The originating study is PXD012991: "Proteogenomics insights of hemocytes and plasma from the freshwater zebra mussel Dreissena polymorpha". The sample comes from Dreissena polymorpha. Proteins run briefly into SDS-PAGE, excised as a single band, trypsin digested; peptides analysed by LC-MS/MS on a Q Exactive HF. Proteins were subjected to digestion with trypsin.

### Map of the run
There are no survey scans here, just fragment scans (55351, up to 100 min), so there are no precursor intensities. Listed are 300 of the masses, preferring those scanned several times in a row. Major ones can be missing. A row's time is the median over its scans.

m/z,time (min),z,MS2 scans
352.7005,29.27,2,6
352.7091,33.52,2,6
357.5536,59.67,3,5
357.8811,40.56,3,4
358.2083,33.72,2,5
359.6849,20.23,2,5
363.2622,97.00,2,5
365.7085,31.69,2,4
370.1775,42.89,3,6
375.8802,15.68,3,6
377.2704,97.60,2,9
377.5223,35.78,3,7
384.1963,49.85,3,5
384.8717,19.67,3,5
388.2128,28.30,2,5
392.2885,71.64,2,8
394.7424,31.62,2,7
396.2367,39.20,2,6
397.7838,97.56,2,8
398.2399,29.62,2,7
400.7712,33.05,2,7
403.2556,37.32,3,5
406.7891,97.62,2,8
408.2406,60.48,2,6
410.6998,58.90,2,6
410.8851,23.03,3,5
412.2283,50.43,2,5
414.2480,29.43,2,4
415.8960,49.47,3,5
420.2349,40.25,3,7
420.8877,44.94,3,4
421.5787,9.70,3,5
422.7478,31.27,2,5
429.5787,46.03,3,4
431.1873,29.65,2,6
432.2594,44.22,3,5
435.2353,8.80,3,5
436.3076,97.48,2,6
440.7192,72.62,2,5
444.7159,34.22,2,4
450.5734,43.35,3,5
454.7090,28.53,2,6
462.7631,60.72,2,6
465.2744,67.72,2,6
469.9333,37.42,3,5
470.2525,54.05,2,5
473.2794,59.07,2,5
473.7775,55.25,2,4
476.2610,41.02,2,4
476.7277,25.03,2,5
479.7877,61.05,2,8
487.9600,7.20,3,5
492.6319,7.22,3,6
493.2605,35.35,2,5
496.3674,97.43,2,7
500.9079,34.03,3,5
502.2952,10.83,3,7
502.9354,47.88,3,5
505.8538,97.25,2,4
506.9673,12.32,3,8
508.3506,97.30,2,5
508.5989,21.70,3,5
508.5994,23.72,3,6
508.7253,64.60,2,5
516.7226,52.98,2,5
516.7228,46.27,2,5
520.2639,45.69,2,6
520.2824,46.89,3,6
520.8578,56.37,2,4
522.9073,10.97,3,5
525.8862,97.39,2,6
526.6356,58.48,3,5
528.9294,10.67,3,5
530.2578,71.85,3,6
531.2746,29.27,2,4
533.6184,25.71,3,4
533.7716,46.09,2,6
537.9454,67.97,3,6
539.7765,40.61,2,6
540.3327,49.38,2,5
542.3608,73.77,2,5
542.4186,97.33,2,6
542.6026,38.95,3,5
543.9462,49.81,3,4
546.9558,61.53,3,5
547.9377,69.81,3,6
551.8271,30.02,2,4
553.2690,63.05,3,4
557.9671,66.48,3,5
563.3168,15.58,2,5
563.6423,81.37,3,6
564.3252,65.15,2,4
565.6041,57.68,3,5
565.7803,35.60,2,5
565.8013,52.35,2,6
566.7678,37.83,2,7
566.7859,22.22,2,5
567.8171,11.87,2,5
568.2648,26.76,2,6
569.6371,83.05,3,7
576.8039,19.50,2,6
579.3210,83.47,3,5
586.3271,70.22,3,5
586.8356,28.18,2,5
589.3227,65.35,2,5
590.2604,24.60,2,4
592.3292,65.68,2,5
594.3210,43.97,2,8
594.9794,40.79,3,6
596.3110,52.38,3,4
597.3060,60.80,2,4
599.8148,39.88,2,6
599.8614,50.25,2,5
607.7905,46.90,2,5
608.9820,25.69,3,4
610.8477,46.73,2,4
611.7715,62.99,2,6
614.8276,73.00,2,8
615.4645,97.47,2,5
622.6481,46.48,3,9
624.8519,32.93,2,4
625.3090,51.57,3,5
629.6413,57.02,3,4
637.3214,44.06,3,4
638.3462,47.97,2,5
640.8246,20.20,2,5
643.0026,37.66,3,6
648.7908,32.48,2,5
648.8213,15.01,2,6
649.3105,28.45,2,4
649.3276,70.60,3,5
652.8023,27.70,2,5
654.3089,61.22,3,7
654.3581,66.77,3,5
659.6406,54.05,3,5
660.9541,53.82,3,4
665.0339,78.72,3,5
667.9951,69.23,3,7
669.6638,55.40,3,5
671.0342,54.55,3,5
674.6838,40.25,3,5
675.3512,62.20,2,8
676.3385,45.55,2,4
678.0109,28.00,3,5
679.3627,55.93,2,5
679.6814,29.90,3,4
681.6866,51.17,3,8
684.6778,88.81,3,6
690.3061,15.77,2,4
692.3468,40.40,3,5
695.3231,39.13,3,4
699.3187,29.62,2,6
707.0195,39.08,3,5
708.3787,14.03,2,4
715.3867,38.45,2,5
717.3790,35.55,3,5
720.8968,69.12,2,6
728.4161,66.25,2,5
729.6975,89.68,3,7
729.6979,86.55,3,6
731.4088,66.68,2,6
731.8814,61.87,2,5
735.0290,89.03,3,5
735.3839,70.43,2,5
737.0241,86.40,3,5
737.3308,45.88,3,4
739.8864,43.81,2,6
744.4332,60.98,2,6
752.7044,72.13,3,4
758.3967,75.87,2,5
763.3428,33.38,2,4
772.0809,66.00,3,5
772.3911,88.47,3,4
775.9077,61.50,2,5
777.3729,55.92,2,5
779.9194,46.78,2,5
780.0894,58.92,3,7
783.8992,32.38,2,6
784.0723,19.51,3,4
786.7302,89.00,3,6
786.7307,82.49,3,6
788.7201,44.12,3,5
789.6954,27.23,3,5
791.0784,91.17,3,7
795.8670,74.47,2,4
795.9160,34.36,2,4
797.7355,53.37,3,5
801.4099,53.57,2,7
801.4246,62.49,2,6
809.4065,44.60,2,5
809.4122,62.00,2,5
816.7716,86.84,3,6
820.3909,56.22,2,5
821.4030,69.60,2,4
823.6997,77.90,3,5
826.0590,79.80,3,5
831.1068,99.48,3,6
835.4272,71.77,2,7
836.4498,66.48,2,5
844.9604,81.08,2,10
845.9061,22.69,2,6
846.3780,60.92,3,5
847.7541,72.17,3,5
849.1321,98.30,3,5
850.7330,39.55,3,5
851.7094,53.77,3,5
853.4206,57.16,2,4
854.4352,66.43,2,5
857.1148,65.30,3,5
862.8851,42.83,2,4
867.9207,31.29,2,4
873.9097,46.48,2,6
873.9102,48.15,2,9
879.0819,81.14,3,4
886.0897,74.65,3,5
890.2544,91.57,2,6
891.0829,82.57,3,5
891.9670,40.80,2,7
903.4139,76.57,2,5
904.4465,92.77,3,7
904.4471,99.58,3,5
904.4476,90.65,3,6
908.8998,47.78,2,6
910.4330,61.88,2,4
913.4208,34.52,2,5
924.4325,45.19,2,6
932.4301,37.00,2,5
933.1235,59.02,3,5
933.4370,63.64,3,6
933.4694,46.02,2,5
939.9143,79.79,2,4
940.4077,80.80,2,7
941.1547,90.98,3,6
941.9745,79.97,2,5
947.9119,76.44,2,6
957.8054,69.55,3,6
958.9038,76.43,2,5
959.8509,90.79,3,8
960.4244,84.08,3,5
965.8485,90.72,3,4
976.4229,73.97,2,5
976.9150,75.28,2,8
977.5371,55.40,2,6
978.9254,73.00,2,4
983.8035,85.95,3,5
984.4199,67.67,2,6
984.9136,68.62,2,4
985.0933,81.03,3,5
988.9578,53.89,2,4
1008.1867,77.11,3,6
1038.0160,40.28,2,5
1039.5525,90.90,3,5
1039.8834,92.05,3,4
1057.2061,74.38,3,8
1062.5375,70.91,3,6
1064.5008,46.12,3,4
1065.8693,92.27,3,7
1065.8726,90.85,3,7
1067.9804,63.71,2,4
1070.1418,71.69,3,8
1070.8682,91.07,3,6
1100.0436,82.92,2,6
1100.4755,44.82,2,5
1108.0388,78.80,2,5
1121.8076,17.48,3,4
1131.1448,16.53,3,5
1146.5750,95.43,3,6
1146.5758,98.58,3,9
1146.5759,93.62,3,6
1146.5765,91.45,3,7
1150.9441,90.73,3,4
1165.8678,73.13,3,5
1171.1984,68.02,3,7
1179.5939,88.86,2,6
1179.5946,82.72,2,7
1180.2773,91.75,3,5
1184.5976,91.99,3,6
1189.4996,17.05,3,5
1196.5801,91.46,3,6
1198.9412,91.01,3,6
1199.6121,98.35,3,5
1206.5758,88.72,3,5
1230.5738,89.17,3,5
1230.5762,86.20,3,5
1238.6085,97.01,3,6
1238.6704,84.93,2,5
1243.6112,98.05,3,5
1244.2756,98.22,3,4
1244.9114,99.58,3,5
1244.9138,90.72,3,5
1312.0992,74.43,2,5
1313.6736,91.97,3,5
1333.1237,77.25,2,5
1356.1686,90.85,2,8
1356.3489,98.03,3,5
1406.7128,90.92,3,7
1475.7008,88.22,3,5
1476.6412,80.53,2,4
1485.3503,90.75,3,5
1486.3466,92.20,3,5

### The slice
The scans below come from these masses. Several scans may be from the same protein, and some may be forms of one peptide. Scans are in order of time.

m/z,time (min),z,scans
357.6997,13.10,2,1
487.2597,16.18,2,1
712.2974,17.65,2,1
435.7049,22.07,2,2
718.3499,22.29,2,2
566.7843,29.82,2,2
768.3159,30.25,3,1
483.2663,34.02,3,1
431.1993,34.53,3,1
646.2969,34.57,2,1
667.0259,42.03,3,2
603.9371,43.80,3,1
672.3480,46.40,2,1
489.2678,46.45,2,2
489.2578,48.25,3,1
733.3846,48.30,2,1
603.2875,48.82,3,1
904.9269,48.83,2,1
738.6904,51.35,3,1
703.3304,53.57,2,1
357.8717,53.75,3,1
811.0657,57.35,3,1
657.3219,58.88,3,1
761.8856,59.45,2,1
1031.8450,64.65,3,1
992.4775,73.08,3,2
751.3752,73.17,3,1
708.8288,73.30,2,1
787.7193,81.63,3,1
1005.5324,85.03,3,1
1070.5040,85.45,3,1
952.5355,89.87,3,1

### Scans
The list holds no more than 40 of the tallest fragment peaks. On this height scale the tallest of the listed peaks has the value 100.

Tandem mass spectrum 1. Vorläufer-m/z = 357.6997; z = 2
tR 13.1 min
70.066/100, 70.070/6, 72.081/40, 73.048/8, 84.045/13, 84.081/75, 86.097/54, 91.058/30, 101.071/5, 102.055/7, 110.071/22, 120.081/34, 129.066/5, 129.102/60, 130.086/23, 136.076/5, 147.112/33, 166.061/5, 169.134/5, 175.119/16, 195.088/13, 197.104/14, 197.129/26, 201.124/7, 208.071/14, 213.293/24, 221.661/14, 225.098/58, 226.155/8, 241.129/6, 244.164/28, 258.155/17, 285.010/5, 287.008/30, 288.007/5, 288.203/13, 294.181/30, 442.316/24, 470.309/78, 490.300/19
Assigned peaks: no assignments
Proposed peptide: no reliable match

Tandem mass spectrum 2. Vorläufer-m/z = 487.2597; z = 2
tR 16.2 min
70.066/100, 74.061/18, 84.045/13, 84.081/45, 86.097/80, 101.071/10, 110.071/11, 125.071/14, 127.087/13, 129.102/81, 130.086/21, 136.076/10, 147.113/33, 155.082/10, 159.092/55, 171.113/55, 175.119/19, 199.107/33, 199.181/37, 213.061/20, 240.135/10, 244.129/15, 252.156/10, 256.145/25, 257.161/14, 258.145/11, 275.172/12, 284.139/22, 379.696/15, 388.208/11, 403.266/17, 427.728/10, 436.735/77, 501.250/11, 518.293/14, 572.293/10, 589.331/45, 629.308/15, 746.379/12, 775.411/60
Assigned peaks:
70.066: immonium P
74.061: a1
84.045: immonium Q-NH3
84.081: immonium K-NH3
101.071: immonium Q
129.102: y1-H2O
130.086: y1-NH3
147.113: y1
159.092: immonium W
171.113: a2
199.107: b2
244.129: int(DK)
256.145: int(PW-CO)
257.161: y2-H2O
258.145: y2-NH3
275.172: y2
284.139: int(PW)
379.696: y6-NH3 2+
388.208: y6 2+
403.266: y3
427.728: y7-H2O 2+
436.735: y7 2+
518.293: y4
589.331: y5
775.411: y6
Proposed peptide: TPWADKQK (confidence 99%)
Source protein: Tetraspanin (DPMN_190152, A0A9D4DVE7)

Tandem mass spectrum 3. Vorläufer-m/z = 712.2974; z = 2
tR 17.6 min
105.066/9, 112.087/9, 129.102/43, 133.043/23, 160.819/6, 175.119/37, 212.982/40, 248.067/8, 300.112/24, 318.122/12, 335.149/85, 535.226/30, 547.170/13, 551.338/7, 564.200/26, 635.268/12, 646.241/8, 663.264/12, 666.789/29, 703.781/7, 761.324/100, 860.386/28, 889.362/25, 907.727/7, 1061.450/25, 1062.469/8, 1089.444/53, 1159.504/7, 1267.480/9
Assigned peaks:
112.087: immonium R-NH3
133.043: immonium C(cam)
175.119: y1
248.067: b2
318.122: y2-NH3
335.149: y2
535.226: y4
547.170: b4-NH3
564.200: b4
635.268: a5
646.241: b5-NH3
663.264: b5
703.781: prec-NH3 2+
761.324: y6
860.386: y7
889.362: b7
1061.450: a9
1089.444: b9
1159.504: y9-NH3
Proposed peptide: SC[+57.0215]C[+57.0215]RVPEAEC[+57.0215]R (confidence 99%)
Source protein: Tetraspanin (DPMN_190152, A0A9D4DVE7)

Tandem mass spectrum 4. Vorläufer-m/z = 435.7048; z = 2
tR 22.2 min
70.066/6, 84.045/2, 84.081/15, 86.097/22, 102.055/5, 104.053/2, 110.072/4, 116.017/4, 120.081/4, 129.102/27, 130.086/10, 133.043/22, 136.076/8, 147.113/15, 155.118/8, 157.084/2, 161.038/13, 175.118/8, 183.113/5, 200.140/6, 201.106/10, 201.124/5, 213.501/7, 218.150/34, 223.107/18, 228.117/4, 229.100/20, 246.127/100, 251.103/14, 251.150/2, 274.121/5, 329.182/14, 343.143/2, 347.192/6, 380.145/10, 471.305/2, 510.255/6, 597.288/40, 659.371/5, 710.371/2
Assigned peaks:
84.045: immonium E-H2O
84.081: immonium K-NH3
86.097: immonium L/I
102.055: immonium E
129.102: y1-H2O
130.086: y1-NH3
133.043: a1
136.076: immonium Y
147.113: y1
200.140: y2-H2O
201.124: y2-NH3
218.150: y2
223.107: int(SY-CO)
246.127: a2
251.103: int(SY)
274.121: b2
329.182: y3-H2O
343.143: b3-H2O
347.192: y3
380.145: int(SYE)
510.255: y4
597.288: y5
710.371: y6
Proposed peptide: C[+57.0215]ISYEAK (confidence 99%)
Source protein: Cytochrome c oxidase subunit 1 (COX1, A0A1P8NLX2)

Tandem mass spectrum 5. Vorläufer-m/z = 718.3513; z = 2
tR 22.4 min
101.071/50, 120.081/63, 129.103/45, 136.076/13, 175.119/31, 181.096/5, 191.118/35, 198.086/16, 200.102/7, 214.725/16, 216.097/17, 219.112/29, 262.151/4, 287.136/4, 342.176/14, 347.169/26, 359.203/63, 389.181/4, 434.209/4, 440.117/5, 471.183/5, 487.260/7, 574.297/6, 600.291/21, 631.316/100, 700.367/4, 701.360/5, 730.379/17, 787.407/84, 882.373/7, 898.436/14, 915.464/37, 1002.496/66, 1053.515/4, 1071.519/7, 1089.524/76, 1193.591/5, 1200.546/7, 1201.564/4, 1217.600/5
Assigned peaks:
101.071: immonium Q
120.081: immonium F
175.119: y1
191.118: a2
198.086: int(QS-H2O)
200.102: int(AQ)
216.097: int(QS)
219.112: b2
262.151: y2
287.136: int(AQS)
342.176: y3-NH3
347.169: b3
359.203: y3
434.209: b4
487.260: y4
574.297: y5
600.291: y12-H2O 2+
631.316: y6
730.379: y7
787.407: y8
898.436: y9-NH3
915.464: y9
1002.496: y10
1071.519: y11-H2O
1089.524: y11
1200.546: y12-NH3
1217.600: y12
Proposed peptide: FAQSSQGVGSQPSR (confidence 99%)
Source protein: ENTH domain-containing protein (DPMN_181808, A0A9D4I4R8)

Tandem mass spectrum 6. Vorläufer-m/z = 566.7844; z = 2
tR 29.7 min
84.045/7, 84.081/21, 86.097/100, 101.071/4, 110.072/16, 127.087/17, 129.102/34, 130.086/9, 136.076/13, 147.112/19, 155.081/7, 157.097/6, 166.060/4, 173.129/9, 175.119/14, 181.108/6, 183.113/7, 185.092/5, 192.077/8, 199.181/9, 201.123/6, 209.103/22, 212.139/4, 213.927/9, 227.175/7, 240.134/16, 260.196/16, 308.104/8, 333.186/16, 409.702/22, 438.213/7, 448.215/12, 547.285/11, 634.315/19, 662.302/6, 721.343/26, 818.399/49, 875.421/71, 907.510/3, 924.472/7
Assigned peaks:
86.097: immonium L/I
127.087: int(GP-CO)
155.081: int(GP)
157.097: int(PS-CO)
173.129: int(SI-CO)
175.119: y1
183.113: int(SI-H2O)
185.092: int(PS)
201.123: int(SI)
240.134: b3-H2O
333.186: y3
409.702: y8 2+
438.213: y9 2+
448.215: y4
547.285: y5
634.315: y6
721.343: y7
818.399: y8
875.421: y9
Proposed peptide: GSIGPSSVDSAR (confidence 99%)
Source protein: RPN1 N-terminal domain-containing protein (DPMN_010339, A0A9D4S0V8)

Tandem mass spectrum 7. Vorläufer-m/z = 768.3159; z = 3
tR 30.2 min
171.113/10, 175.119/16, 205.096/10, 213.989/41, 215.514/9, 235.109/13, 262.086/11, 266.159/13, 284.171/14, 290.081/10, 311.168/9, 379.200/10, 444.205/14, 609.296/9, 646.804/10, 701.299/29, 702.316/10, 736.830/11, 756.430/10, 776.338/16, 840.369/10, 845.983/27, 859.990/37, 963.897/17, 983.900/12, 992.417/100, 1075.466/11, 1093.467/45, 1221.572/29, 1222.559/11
Assigned peaks:
205.096: int(FG)
262.086: int(C[+57.0215]E-CO)
266.159: y2-H2O
284.171: y2
290.081: int(C[+57.0215]E)
444.205: y3
646.804: y10 2+
701.299: y5
702.316: y11-H2O 2+
840.369: y13 2+
963.897: y15 2+
983.900: y16-NH3 2+
992.417: y7
1075.466: y8-H2O
1093.467: y8
1221.572: y9
Proposed peptide: GDFGSC[+57.0215]EEEAKTYQEQC[+57.0215]HK (confidence 99%)
Source protein: N-alpha-acetyltransferase 15, NatA auxiliary subunit (DPMN_159697, A0A9D4IN35)

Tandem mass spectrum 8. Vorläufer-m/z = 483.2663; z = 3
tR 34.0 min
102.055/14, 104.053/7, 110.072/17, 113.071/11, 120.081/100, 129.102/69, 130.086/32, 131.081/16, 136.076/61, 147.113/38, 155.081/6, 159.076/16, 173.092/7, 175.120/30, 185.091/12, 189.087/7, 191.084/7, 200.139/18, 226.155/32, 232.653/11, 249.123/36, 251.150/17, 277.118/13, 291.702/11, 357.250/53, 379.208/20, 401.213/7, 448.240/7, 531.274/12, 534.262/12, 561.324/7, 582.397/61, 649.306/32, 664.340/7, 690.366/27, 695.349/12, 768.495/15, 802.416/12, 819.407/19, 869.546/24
Assigned peaks:
104.053: immonium M
129.102: y1-H2O
130.086: y1-NH3
131.081: a2
147.113: y1
159.076: b2
291.702: y5 2+
357.250: y3
582.397: y5
768.495: y7
869.546: y8
Proposed peptide: ASTTSMTSVPKPLK (confidence 90%)
Source protein: RPN1 N-terminal domain-containing protein (DPMN_010339, A0A9D4S0V8)
Probable co-eluting peptide: FEELTAEK [z=2] - b2 277.118, y4 448.240, y5 561.324, y6 690.366, y7 819.407

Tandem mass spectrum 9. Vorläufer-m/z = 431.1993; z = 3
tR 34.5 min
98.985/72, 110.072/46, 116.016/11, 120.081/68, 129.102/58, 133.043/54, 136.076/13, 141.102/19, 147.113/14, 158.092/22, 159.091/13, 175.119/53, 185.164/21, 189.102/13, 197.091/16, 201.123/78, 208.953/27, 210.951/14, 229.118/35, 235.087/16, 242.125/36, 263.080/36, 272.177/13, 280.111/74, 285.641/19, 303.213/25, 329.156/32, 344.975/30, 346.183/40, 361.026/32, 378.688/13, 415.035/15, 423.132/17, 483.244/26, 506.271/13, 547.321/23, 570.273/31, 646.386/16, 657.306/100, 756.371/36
Assigned peaks:
110.072: immonium H
120.081: immonium F
133.043: a1
158.092: y1-NH3
175.119: y1
201.123: int(DL-CO)
229.118: int(DL)
242.125: y4 2+
280.111: a2
285.641: y5 2+
329.156: y6 2+
346.183: y3
378.688: y7 2+
423.132: b3
483.244: y4
570.273: y5
657.306: y6
756.371: y7
Proposed peptide: C[+57.0215]FDLVSSHGNR (confidence 99%)
Source protein: Uncharacterized protein (DPMN_087123, A0A9D4KTA5)

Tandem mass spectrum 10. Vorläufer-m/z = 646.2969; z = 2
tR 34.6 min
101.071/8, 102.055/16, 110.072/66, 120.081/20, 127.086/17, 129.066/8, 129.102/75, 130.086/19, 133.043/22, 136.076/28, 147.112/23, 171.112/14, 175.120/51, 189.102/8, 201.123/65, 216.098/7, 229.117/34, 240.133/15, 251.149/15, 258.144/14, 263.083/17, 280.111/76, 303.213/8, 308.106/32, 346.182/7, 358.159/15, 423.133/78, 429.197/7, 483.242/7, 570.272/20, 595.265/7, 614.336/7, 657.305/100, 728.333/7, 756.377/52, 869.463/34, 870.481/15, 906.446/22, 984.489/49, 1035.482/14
Same neutral mass as scan 9, in a different charge state and at about the same time. The peaks in common include scan 9's b3, y1, y3, y4, y5, y6 and y7.
Assigned peaks:
110.072: immonium H
120.081: immonium F
133.043: a1
175.120: y1
201.123: int(DL-CO)
229.117: int(DL)
280.111: a2
308.106: b2
346.182: y3
423.133: b3
483.242: y4
570.272: y5
657.305: y6
756.377: y7
869.463: y8
984.489: y9
Proposed peptide: C[+57.0215]FDLVSSHGNR (confidence 99%)
Source protein: Uncharacterized protein (DPMN_087123, A0A9D4KTA5)

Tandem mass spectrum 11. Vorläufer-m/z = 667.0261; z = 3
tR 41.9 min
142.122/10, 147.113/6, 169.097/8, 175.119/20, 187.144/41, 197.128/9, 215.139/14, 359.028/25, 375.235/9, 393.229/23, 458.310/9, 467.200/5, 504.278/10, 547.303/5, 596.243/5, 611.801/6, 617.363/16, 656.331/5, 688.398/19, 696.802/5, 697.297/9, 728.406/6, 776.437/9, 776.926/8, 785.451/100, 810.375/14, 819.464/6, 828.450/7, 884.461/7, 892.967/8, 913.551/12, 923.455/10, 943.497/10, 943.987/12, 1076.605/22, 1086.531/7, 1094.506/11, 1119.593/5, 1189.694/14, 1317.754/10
Assigned peaks:
169.097: int(PA)
175.119: y1
187.144: a2
197.128: b2-H2O
215.139: b2
375.235: y3
393.229: y7 2+
467.200: int(SNHQ)
504.278: y4
617.363: y5
688.398: y6
785.451: y7
810.375: b7
828.450: y14 2+
884.461: y15-NH3 2+
892.967: y15 2+
913.551: y8
923.455: b8
943.497: y16 2+
1076.605: y9
1086.531: b9
1189.694: y10
1317.754: y11
Proposed peptide: LTESNHQLYKPALESLR (confidence 99%)
Source protein: RPN1 N-terminal domain-containing protein (DPMN_010339, A0A9D4S0V8)

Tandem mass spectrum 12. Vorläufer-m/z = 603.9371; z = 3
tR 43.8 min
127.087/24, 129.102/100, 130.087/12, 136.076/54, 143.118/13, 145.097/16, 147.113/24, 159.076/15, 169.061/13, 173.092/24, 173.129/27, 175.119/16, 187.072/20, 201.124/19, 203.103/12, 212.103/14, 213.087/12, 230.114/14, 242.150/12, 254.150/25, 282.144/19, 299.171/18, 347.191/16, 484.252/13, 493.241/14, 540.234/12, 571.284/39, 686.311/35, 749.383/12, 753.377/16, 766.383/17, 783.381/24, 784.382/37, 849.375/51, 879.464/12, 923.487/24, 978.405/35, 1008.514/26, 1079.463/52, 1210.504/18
Assigned peaks:
129.102: y1-H2O
130.087: y1-NH3
136.076: immonium Y
145.097: int(TA-CO)
147.113: y1
159.076: a2
169.061: b2-H2O
173.092: int(TA)
187.072: b2
212.103: int(QT-H2O)
230.114: int(QT)
242.150: int(LQ)
282.144: b3-H2O
299.171: int(GLQ)
347.191: y3
484.252: y4
540.234: y9 2+
571.284: y5
686.311: y6
849.375: y7
978.405: y8
1079.463: y9
1210.504: y10
Proposed peptide: EGLQTAMTEYDSHAEK (confidence 99%)
Source protein: Tetraspanin (DPMN_190152, A0A9D4DVE7)

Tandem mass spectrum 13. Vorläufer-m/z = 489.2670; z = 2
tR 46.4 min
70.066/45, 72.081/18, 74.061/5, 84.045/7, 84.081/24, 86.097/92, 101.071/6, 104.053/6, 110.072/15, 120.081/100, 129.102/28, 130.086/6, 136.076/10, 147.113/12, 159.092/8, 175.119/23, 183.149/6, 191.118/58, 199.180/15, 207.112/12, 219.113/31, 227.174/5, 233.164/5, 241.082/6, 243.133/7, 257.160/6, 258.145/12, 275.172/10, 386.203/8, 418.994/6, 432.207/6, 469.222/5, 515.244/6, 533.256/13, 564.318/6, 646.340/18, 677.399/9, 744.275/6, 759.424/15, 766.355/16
Assigned peaks:
84.045: immonium Q-NH3
84.081: immonium K-NH3
86.097: immonium L/I
101.071: immonium Q
104.053: immonium M
129.102: y1-H2O
130.086: y1-NH3
147.113: y1
515.244: b4-H2O
533.256: b4
646.340: b5
Proposed peptide: KMIC[+57.0215]LQGK (confidence 45%); alternatively KMIC[+57.0215]LGQK (confidence 10%)
Two adjacent residues could be the other way round.
Source protein: Uncharacterized protein (DPMN_060738, A0A9D4C5T3), if the peptide is right

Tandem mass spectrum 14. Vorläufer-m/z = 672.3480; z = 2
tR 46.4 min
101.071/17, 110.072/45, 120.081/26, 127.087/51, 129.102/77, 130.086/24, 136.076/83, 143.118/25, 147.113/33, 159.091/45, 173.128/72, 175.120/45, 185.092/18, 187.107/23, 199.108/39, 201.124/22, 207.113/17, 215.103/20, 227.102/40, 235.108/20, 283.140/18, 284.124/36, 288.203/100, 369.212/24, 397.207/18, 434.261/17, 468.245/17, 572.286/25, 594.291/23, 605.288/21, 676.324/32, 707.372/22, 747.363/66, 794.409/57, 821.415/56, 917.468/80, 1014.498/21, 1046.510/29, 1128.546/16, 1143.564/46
Assigned peaks:
173.128: a2
175.120: y1
201.124: b2
284.124: int(PEG)
288.203: y2
397.207: int(PEGL)
468.245: int(PEGLA)
572.286: y11 2+
605.288: y5
676.324: y6
747.363: y7
917.468: y9
1046.510: y10
1143.564: y11
Proposed peptide: TVPEGLAASDDIR (confidence 90%)
Source protein: Pre-mRNA-processing factor 19 (DPMN_011832, A0A9D4N2C9)

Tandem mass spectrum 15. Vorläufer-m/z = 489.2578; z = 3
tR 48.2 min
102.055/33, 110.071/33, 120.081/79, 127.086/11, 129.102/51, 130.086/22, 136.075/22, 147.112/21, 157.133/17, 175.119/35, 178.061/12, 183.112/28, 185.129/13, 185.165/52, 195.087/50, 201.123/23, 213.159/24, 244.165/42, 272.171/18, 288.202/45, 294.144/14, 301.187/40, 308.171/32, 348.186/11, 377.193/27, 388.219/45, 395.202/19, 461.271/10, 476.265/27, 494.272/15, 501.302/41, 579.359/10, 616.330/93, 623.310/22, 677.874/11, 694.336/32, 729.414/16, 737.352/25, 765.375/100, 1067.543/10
Assigned peaks:
102.055: immonium E
110.071: immonium H
129.102: y1-H2O
130.086: y1-NH3
147.112: y1
183.112: int(LS-H2O)
195.087: b2
201.123: int(LS)
244.165: y2
301.187: y3
308.171: b3
377.193: b4-H2O
388.219: y4
395.202: b4
476.265: b5-H2O
494.272: b5
501.302: y5
616.330: y6
623.310: b6
729.414: y7
737.352: b7
Proposed peptide: GHLSVENIDLSGPK (confidence 99%)
Source protein: Superoxide dismutase copper/zinc binding domain-containing protein (DPMN_165304, A0A9D4EWW4)

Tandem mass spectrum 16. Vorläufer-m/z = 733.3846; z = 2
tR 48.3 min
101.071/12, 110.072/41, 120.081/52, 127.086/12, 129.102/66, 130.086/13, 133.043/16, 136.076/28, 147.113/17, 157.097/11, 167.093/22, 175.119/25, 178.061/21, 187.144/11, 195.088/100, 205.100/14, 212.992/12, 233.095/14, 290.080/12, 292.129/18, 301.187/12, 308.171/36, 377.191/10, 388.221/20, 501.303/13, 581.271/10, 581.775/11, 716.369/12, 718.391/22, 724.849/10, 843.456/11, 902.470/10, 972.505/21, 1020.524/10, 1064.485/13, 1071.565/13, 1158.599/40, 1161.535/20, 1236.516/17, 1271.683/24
Same neutral mass as scan 15, in a different charge state and at about the same time. Recurring here: scan 15's b2, b3, y1, y3, y4 and y5.
Assigned peaks:
110.072: immonium H
129.102: y1-H2O
130.086: y1-NH3
147.113: y1
167.093: a2
195.088: b2
301.187: y3
308.171: b3
377.191: b4-H2O
388.221: y4
501.303: y5
843.456: y8
972.505: y9
1071.565: y10
1158.599: y11
1271.683: y12
Proposed peptide: GHLSVENIDLSGPK (confidence 99%)
Source protein: Superoxide dismutase copper/zinc binding domain-containing protein (DPMN_165304, A0A9D4EWW4)

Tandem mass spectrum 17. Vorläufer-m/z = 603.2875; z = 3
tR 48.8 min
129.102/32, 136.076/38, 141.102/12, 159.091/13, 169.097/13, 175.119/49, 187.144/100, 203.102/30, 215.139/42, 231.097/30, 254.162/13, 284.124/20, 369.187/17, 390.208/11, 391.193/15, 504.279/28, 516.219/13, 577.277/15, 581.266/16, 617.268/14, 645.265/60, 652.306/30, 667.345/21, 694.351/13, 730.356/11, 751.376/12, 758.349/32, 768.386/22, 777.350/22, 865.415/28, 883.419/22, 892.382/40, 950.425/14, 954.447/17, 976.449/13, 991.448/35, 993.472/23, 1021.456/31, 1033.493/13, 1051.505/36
Assigned peaks:
175.119: y1
203.102: a2
231.097: b2
950.425: y7
1021.456: y8
Proposed peptide: TELAGSEVAEEMEKER (confidence 90%)
Source protein: Uncharacterized protein (DPMN_087123, A0A9D4KTA5)
Probable co-eluting peptide: RPDM[+15.9949]ELPADTYLTDR [z=3] - b2 254.162, b3 369.187, y3 391.193, y4 504.279, b5 645.265, y5 667.345, b6 758.349, y6 768.386, y7 883.419, y8 954.447, y9 1051.505

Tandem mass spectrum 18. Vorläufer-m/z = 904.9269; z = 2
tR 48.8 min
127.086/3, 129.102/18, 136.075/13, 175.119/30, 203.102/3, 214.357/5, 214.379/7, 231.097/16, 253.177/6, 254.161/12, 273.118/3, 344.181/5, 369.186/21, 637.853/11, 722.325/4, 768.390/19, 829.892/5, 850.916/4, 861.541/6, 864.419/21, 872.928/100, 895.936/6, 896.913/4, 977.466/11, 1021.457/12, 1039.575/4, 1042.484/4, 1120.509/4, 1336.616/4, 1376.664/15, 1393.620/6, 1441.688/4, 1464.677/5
Assigned peaks:
175.119: y1
203.102: a2
231.097: b2
344.181: b3
1021.457: y8
1336.616: y11
1393.620: y12
1464.677: y13
Proposed peptide: TELAGSEVAEEMEKER with an M+1 precursor (confidence 90%)
Source protein: Uncharacterized protein (DPMN_087123, A0A9D4KTA5)

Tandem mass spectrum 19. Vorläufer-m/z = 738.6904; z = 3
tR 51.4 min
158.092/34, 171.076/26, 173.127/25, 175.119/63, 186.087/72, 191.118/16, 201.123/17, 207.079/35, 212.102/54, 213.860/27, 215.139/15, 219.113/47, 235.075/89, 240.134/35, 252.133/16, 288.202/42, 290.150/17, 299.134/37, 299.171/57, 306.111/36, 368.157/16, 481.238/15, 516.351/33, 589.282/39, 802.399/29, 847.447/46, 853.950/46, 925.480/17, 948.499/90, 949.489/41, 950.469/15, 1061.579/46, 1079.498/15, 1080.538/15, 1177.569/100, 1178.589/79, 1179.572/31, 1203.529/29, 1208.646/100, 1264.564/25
Assigned peaks:
171.076: b2-CH4SO
207.079: a2
235.075: b2
299.134: int(PNS)
306.111: b3
516.351: y4
847.447: y7
853.950: y15 2+
948.499: y8
1061.579: y9
1208.646: y10
Proposed peptide: M[+15.9949]SASDPNSSIFLTDTDKQIK (confidence 90%)
Source protein: Tryptophan--tRNA ligase, cytoplasmic (DPMN_097311, A0A9D4R5M3)

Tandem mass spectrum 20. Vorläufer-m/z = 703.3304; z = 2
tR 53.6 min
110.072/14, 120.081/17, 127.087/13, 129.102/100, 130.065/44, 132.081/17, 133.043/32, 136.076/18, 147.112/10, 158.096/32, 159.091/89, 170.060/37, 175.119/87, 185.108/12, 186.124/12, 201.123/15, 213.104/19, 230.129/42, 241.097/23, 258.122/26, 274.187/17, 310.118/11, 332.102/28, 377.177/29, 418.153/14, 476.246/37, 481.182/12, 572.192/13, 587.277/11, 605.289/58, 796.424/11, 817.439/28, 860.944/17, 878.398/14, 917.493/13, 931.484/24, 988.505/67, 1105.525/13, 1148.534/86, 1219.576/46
Assigned peaks:
133.043: immonium C(cam)
159.091: immonium W
175.119: y1
230.129: a2
258.122: b2
332.102: int(C[+57.0215]GN)
377.177: y3
418.153: b3
476.246: y4
572.192: b5-NH3
587.277: y5-H2O
605.289: y5
817.439: y7
931.484: y8
988.505: y9
1148.534: y10
1219.576: y11
Proposed peptide: WAC[+57.0215]GNLVEVSDR (confidence 99%)
Source protein: Superoxide dismutase copper/zinc binding domain-containing protein (DPMN_165304, A0A9D4EWW4)

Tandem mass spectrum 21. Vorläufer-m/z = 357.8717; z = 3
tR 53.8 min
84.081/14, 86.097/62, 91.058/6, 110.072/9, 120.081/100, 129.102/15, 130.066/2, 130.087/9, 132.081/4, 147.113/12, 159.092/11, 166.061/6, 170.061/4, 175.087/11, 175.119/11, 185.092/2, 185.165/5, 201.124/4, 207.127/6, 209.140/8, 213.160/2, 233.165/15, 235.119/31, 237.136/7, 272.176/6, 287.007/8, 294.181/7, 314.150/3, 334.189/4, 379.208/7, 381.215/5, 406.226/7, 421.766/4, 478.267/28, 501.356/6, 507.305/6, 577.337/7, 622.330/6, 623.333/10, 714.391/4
Assigned peaks:
84.081: immonium K-NH3
86.097: immonium L/I
110.072: immonium H
120.081: immonium F
129.102: y1-H2O
130.087: y1-NH3
147.113: y1
185.092: int(PS)
209.140: int(HV-CO)
233.165: a2
235.119: int(PH)
237.136: int(HV)
294.181: y2
334.189: int(PHV)
381.215: y3
406.226: y7 2+
478.267: y4
577.337: y5
714.391: y6
Proposed peptide: LFPHVPSFK (confidence 99%)
Source protein: N-alpha-acetyltransferase 15, NatA auxiliary subunit (DPMN_159697, A0A9D4IN35)

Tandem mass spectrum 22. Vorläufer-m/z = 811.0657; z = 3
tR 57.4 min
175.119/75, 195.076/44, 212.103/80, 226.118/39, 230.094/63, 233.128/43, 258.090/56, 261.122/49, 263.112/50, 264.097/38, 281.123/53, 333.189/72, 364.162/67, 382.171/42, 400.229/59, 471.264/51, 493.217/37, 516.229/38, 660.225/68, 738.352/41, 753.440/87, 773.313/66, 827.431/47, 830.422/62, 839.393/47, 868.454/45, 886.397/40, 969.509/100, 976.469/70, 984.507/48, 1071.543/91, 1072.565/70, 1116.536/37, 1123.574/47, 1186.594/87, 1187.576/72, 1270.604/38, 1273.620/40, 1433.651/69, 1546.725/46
Assigned peaks:
175.119: y1
400.229: y3
471.264: y4
827.431: y7
830.422: b8
1071.543: y9
1186.594: y10
1270.604: y11-NH3
Proposed peptide: KANNPFASPQSTN[+0.9840]PFEQVAPQR with an M+2 precursor (confidence 75%)
Source protein: ENTH domain-containing protein (DPMN_181808, A0A9D4I4R8), if the peptide is right

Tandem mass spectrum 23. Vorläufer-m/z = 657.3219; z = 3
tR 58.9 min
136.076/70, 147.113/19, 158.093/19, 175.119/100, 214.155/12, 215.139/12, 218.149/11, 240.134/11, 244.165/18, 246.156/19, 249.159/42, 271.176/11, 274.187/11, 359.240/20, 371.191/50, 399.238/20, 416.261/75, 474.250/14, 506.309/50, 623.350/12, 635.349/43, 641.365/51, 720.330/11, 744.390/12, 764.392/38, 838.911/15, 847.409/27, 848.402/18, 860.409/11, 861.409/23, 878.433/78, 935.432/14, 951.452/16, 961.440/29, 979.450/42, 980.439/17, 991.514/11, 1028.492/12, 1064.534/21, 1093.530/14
Assigned peaks:
136.076: immonium Y
158.093: y1-NH3
175.119: y1
215.139: int(TL)
246.156: y2
249.159: a2
359.240: y3
506.309: y4
635.349: y5
720.330: b6
764.392: y6
847.409: y15 2+
861.409: y7-NH3
878.433: y7
951.452: a9
961.440: b9-H2O
979.450: b9
991.514: y8
Proposed peptide: LYGDRDASTLNEEFLAR (confidence 90%)
Source protein: N-alpha-acetyltransferase 15, NatA auxiliary subunit (DPMN_159697, A0A9D4IN35)

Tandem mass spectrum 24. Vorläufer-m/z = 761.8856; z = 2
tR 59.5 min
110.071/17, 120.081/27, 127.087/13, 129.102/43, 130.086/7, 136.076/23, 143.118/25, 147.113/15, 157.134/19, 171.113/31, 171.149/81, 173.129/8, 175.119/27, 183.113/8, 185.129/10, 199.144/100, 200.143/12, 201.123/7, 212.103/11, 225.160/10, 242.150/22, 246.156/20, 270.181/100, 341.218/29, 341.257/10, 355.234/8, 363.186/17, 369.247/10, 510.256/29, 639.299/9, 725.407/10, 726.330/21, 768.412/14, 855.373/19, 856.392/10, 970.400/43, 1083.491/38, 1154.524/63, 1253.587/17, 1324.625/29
Assigned peaks:
120.081: immonium F
129.102: y1-H2O
130.086: y1-NH3
143.118: int(VA-CO)
147.113: y1
157.134: int(AI-CO)
171.113: int(VA)
171.149: a2
185.129: int(AI)
199.144: b2
242.150: int(AVA)
270.181: b3
341.218: int(VAVA)
341.257: a4
355.234: int(AVAI)
363.186: y3
369.247: b4
510.256: y4
639.299: y5
726.330: y6
855.373: y7
970.400: y8
1083.491: y9
1154.524: y10
1253.587: y11
1324.625: y12
Proposed peptide: VVAVAIDESEFSEK (confidence 99%)
Source protein: UspA domain-containing protein (DPMN_118414, A0A9D4JLW2)

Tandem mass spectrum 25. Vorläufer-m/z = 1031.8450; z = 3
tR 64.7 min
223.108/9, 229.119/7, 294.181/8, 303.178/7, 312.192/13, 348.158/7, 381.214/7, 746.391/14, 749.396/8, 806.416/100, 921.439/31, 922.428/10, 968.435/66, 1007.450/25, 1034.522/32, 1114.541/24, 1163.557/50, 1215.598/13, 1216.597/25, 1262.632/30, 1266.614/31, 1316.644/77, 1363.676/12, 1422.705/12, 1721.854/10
Assigned peaks:
223.108: a2
229.119: int(VE)
294.181: int(PIT-H2O)
303.178: y3
312.192: int(PIT)
348.158: b3
746.391: y14 2+
749.396: y7
806.416: y8
921.439: y9
1034.522: y10
1114.541: y21 2+
1163.557: y11
1215.598: y23 2+
1262.632: y12
1316.644: y25 2+
1363.676: y13
Proposed peptide: YSPITTTTYSASVNDKTVELDGPYSVAGR with an M+1 precursor (confidence 90%)
Source protein: Superoxide dismutase copper/zinc binding domain-containing protein (DPMN_165304, A0A9D4EWW4)

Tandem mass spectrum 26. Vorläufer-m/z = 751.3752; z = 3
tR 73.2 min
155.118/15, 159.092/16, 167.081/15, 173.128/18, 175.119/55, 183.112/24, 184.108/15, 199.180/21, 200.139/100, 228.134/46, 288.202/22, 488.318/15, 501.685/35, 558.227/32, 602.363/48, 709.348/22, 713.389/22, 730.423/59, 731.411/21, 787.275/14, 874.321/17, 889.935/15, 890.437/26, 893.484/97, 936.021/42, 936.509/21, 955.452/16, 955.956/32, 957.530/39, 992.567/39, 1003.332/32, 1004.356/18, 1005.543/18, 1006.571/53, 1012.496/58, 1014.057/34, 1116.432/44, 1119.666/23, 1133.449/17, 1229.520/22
Assigned peaks:
175.119: y1
288.202: y2
488.318: y4
501.685: b8-H2O 2+
558.227: b9-H2O 2+
602.363: y5
713.389: y6-NH3
730.423: y6
787.275: b6-NH3
893.484: y7
1003.332: b8-NH3
1006.571: y8
1116.432: b9-NH3
1119.666: y9
1133.449: b9
1229.520: b10-NH3
Proposed peptide: QMDYEHSELLLYQNTVLR (confidence 90%)
Source protein: N-alpha-acetyltransferase 15, NatA auxiliary subunit (DPMN_159697, A0A9D4IN35)

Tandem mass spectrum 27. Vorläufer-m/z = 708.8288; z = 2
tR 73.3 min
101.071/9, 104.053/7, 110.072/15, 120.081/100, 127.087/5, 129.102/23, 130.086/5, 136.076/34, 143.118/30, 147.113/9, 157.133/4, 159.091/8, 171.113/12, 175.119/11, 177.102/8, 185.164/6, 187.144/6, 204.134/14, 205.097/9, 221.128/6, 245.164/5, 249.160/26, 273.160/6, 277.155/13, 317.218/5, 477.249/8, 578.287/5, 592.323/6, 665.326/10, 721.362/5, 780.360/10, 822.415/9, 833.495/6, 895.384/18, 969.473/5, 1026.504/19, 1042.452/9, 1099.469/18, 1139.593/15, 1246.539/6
Assigned peaks:
120.081: immonium F
129.102: y1-H2O
130.086: y1-NH3
143.118: a2
147.113: y1
171.113: b2
177.102: int(FG-CO)
204.134: y2
205.097: int(FG)
317.218: y3
477.249: y4
665.326: y6
780.360: y7
895.384: y8
1042.452: y9
1099.469: y10
1246.539: y11
Proposed peptide: GIFGFDDSTC[+57.0215]IGK (confidence 99%)
Source protein: Tryptophan--tRNA ligase, cytoplasmic (DPMN_097311, A0A9D4R5M3)

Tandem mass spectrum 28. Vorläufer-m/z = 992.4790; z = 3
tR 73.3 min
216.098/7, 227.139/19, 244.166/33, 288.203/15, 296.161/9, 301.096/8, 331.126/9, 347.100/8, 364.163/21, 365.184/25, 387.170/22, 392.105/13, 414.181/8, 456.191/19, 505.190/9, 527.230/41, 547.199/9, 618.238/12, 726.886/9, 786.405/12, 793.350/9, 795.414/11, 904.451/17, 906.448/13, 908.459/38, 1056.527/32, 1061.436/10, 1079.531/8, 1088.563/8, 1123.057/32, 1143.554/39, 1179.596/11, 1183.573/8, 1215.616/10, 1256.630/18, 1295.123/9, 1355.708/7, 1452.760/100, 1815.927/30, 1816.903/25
Assigned peaks:
227.139: b2
331.126: int(SNE)
364.163: int(PEH)
387.170: b3
392.105: int(C[+57.0215]C[+57.0215]A)
505.190: int(LC[+57.0215]C[+57.0215]A)
547.199: b4
618.238: b5
726.886: y13 2+
786.405: y14-H2O 2+
795.414: y14 2+
908.459: y16 2+
1056.527: y9
1061.436: b9
1079.531: y19 2+
1123.057: y20 2+
1143.554: y10
1179.596: y21 2+
1256.630: y11
1295.123: y23 2+
1355.708: y12
1452.760: y13
1815.927: y16
Proposed peptide: [+42.0106]-ALC[+57.0215]C[+57.0215]AISNEVPEHPVISPNSGHIFER (confidence 99%)
Source protein: Pre-mRNA-processing factor 19 (DPMN_011832, A0A9D4N2C9)

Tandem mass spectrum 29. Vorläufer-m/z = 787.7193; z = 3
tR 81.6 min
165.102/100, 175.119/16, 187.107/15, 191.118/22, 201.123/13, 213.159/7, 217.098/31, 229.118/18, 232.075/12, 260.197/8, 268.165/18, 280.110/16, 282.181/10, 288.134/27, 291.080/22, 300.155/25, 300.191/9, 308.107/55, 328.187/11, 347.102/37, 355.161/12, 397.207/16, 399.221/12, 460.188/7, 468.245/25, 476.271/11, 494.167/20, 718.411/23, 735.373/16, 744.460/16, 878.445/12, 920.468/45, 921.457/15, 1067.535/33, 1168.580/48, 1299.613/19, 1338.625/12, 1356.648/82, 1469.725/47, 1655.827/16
Assigned peaks:
187.107: int(VS)
201.123: int(SL)
213.159: int(IV)
229.118: int(DI)
232.075: int(C[+57.0215]A)
260.197: y2
280.110: a2
282.181: int(IVS-H2O)
300.155: int(ADI)
300.191: int(IVS)
308.107: b2
328.187: int(DIV)
347.102: int(C[+57.0215]AD)
399.221: int(ADIV)
460.188: int(C[+57.0215]ADI)
476.271: y4
494.167: b4
718.411: y6
735.373: y13 2+
920.468: y8
1067.535: y9
1168.580: y10
1299.613: y11
1338.625: y12-H2O
1356.648: y12
1469.725: y13
1655.827: y15
Proposed peptide: FC[+57.0215]ADIVSVLGMTFSDNKESLK (confidence 99%)
Source protein: RPN1 N-terminal domain-containing protein (DPMN_010339, A0A9D4S0V8)

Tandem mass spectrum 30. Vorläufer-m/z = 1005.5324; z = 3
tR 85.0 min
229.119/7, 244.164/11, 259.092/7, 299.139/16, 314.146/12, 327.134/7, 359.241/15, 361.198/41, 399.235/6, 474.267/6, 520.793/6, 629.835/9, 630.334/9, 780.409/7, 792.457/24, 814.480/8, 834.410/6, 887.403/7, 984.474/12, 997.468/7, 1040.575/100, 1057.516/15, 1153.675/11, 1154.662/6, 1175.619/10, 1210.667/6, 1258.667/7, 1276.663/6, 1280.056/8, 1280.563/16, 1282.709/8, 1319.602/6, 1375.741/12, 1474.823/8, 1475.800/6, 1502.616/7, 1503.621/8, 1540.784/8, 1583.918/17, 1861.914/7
Assigned peaks:
229.119: int(VE)
259.092: int(EE)
359.241: y3
399.235: y7-NH3 2+
474.267: y4
520.793: y9 2+
629.835: b11-H2O 2+
630.334: b11-NH3 2+
780.409: b6
814.480: y7
1040.575: y9
1153.675: y10
1175.619: b10
1258.667: b11-H2O
1276.663: b11
1282.709: y11
1375.741: b12
1474.823: b13
1540.784: y13
1861.914: b16
Proposed peptide: ALYFREPQGLTVVEEEIPENLLDLAR (confidence 90%)
Source protein: Tr-type G domain-containing protein (DPMN_134353, A0A9D4JET9)

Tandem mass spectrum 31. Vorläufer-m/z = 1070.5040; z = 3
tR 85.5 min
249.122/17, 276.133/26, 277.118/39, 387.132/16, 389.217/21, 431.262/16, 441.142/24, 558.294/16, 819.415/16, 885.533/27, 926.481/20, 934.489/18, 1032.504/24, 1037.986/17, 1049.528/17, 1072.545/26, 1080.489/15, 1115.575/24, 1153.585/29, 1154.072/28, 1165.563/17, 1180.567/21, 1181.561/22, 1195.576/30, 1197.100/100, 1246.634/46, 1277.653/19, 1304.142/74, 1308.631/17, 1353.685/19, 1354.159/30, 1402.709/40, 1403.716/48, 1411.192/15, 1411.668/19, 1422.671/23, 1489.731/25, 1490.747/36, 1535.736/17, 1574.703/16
Assigned peaks:
558.294: y9 2+
819.415: y13 2+
885.533: y7
926.481: y15 2+
1115.575: y9
1153.585: y18 2+
1197.100: y19 2+
1246.634: y20 2+
1304.142: y21 2+
1353.685: y22 2+
1411.192: y23 2+
1490.747: y12
Proposed peptide: GGNC[+57.0215]DVDVSYQYLTFFLDDDERLAQIR (confidence 90%)
Source protein: Tryptophan--tRNA ligase, cytoplasmic (DPMN_097311, A0A9D4R5M3)

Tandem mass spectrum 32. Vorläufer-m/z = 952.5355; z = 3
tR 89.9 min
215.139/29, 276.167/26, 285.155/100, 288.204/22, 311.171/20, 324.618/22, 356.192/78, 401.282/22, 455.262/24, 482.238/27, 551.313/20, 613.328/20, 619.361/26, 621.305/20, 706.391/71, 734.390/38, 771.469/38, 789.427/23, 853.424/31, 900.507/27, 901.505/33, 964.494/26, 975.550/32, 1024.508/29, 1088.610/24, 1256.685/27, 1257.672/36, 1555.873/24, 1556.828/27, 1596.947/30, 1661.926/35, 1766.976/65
Assigned peaks:
288.204: y2
401.282: y3
621.305: b6
706.391: a7
734.390: b7
771.469: y7
900.507: y8
901.505: y8 isotope
975.550: b9
1088.610: b10
1256.685: y11
Proposed peptide: LNHNAALLQLPIGLEENLEGVVDLIR with an M+2 precursor (confidence 85%); alternatively LNHNAALLQLPIGLEEN[+0.9840]LEGVVDLIR with an M+1 precursor (confidence 5%)
The 1 Da shift has two readings: isotope or deamidation.
Source protein: Tr-type G domain-containing protein (DPMN_134353, A0A9D4JET9)

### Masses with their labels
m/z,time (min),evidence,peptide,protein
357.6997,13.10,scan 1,not assigned,-
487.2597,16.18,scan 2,TPWADKQK,Tetraspanin (A0A9D4DVE7)
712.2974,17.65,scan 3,SC[+57.0215]C[+57.0215]RVPEAEC[+57.0215]R,Tetraspanin (A0A9D4DVE7)
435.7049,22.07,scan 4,C[+57.0215]ISYEAK,COX1
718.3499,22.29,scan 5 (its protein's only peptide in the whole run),FAQSSQGVGSQPSR,ENTH domain-containing protein (A0A9D4I4R8) (rests on one peptide)
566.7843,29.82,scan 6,GSIGPSSVDSAR,RPN1 N-terminal domain-containing protein (A0A9D4S0V8)
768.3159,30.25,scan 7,GDFGSC[+57.0215]EEEAKTYQEQC[+57.0215]HK,"N-alpha-acetyltransferase 15, NatA auxiliary subunit (A0A9D4IN35)"
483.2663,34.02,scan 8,ASTTSMTSVPKPLK,RPN1 N-terminal domain-containing protein (A0A9D4S0V8)
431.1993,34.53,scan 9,C[+57.0215]FDLVSSHGNR,Uncharacterized protein (A0A9D4KTA5)
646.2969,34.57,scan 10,C[+57.0215]FDLVSSHGNR,Uncharacterized protein (A0A9D4KTA5)
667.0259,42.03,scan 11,LTESNHQLYKPALESLR,RPN1 N-terminal domain-containing protein (A0A9D4S0V8)
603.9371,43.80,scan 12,EGLQTAMTEYDSHAEK,Tetraspanin (A0A9D4DVE7)
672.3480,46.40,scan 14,TVPEGLAASDDIR,Pre-mRNA-processing factor 19 (A0A9D4N2C9)
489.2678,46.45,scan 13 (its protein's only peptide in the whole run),KMIC[+57.0215]LQGK (only a guess),"Uncharacterized protein (A0A9D4C5T3), if the peptide is right (rests on one peptide)"
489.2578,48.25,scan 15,GHLSVENIDLSGPK,Superoxide dismutase copper/zinc binding domain-containing protein (A0A9D4EWW4)
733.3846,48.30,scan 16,GHLSVENIDLSGPK,Superoxide dismutase copper/zinc binding domain-containing protein (A0A9D4EWW4)
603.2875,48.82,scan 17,TELAGSEVAEEMEKER,Uncharacterized protein (A0A9D4KTA5)
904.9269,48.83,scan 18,TELAGSEVAEEMEKER with an M+1 precursor,Uncharacterized protein (A0A9D4KTA5)
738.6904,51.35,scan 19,M[+15.9949]SASDPNSSIFLTDTDKQIK,"Tryptophan--tRNA ligase, cytoplasmic (A0A9D4R5M3)"
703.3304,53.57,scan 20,WAC[+57.0215]GNLVEVSDR,Superoxide dismutase copper/zinc binding domain-containing protein (A0A9D4EWW4)
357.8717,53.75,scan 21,LFPHVPSFK,"N-alpha-acetyltransferase 15, NatA auxiliary subunit (A0A9D4IN35)"
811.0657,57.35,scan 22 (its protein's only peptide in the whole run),KANNPFASPQSTN[+0.9840]PFEQVAPQR with an M+2 precursor (uncertain),"ENTH domain-containing protein (A0A9D4I4R8), if the peptide is right (rests on one peptide)"
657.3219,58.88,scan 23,LYGDRDASTLNEEFLAR,"N-alpha-acetyltransferase 15, NatA auxiliary subunit (A0A9D4IN35)"
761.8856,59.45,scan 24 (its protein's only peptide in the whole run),VVAVAIDESEFSEK,UspA domain-containing protein (A0A9D4JLW2) (rests on one peptide)
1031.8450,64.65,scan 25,YSPITTTTYSASVNDKTVELDGPYSVAGR with an M+1 precursor,Superoxide dismutase copper/zinc binding domain-containing protein (A0A9D4EWW4)
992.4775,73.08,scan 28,[+42.0106]-ALC[+57.0215]C[+57.0215]AISNEVPEHPVISPNSGHIFER,Pre-mRNA-processing factor 19 (A0A9D4N2C9)
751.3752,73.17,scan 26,QMDYEHSELLLYQNTVLR,"N-alpha-acetyltransferase 15, NatA auxiliary subunit (A0A9D4IN35)"
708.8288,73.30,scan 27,GIFGFDDSTC[+57.0215]IGK,"Tryptophan--tRNA ligase, cytoplasmic (A0A9D4R5M3)"
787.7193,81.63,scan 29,FC[+57.0215]ADIVSVLGMTFSDNKESLK,RPN1 N-terminal domain-containing protein (A0A9D4S0V8)
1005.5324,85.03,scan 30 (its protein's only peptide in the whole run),ALYFREPQGLTVVEEEIPENLLDLAR,Tr-type G domain-containing protein (A0A9D4JET9) (rests on one peptide)
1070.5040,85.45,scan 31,GGNC[+57.0215]DVDVSYQYLTFFLDDDERLAQIR,"Tryptophan--tRNA ligase, cytoplasmic (A0A9D4R5M3)"
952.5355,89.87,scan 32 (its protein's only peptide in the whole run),LNHNAALLQLPIGLEENLEGVVDLIR with an M+2 precursor,Tr-type G domain-containing protein (A0A9D4JET9) (rests on one peptide)

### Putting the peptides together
- Scans 2, 3 and 12: 3 peptides of Tetraspanin (DPMN_190152, A0A9D4DVE7). These scans cover residues 126-141, 166-173 and 184-194 of its 263 residues.
- Scans 6, 8, 11 and 29: 4 peptides of RPN1 N-terminal domain-containing protein (DPMN_010339, A0A9D4S0V8). These scans cover residues 45-61, 66-79, 103-123 and 340-351 of its 665 residues.
- Scans 7, 21, 23 and 26: 4 peptides of N-alpha-acetyltransferase 15, NatA auxiliary subunit (DPMN_159697, A0A9D4IN35). These scans cover residues 48-65, 607-623 and 680-707 of its 724 residues.
- Scans 9, 10, 17 and 18: 2 peptides of Uncharacterized protein (DPMN_087123, A0A9D4KTA5). These scans cover residues 175-190 and 367-377 of its 758 residues.
- Scans 14 and 28: 2 peptides of Pre-mRNA-processing factor 19 (DPMN_011832, A0A9D4N2C9). These scans cover residues 2-27 and 198-210 of its 509 residues.
- Scans 15, 16, 20 and 25: 3 peptides of Superoxide dismutase copper/zinc binding domain-containing protein (DPMN_165304, A0A9D4EWW4). These scans cover residues 75-88, 694-722 and 733-744 of its 1017 residues.
- Scans 19, 27 and 31: 3 peptides of Tryptophan--tRNA ligase, cytoplasmic (DPMN_097311, A0A9D4R5M3). These scans cover residues 204-216, 289-308 and 330-356 of its 409 residues.
- Scans 30 and 32: 2 peptides of Tr-type G domain-containing protein (DPMN_134353, A0A9D4JET9). These scans cover residues 188-213 and 216-241 of its 316 residues.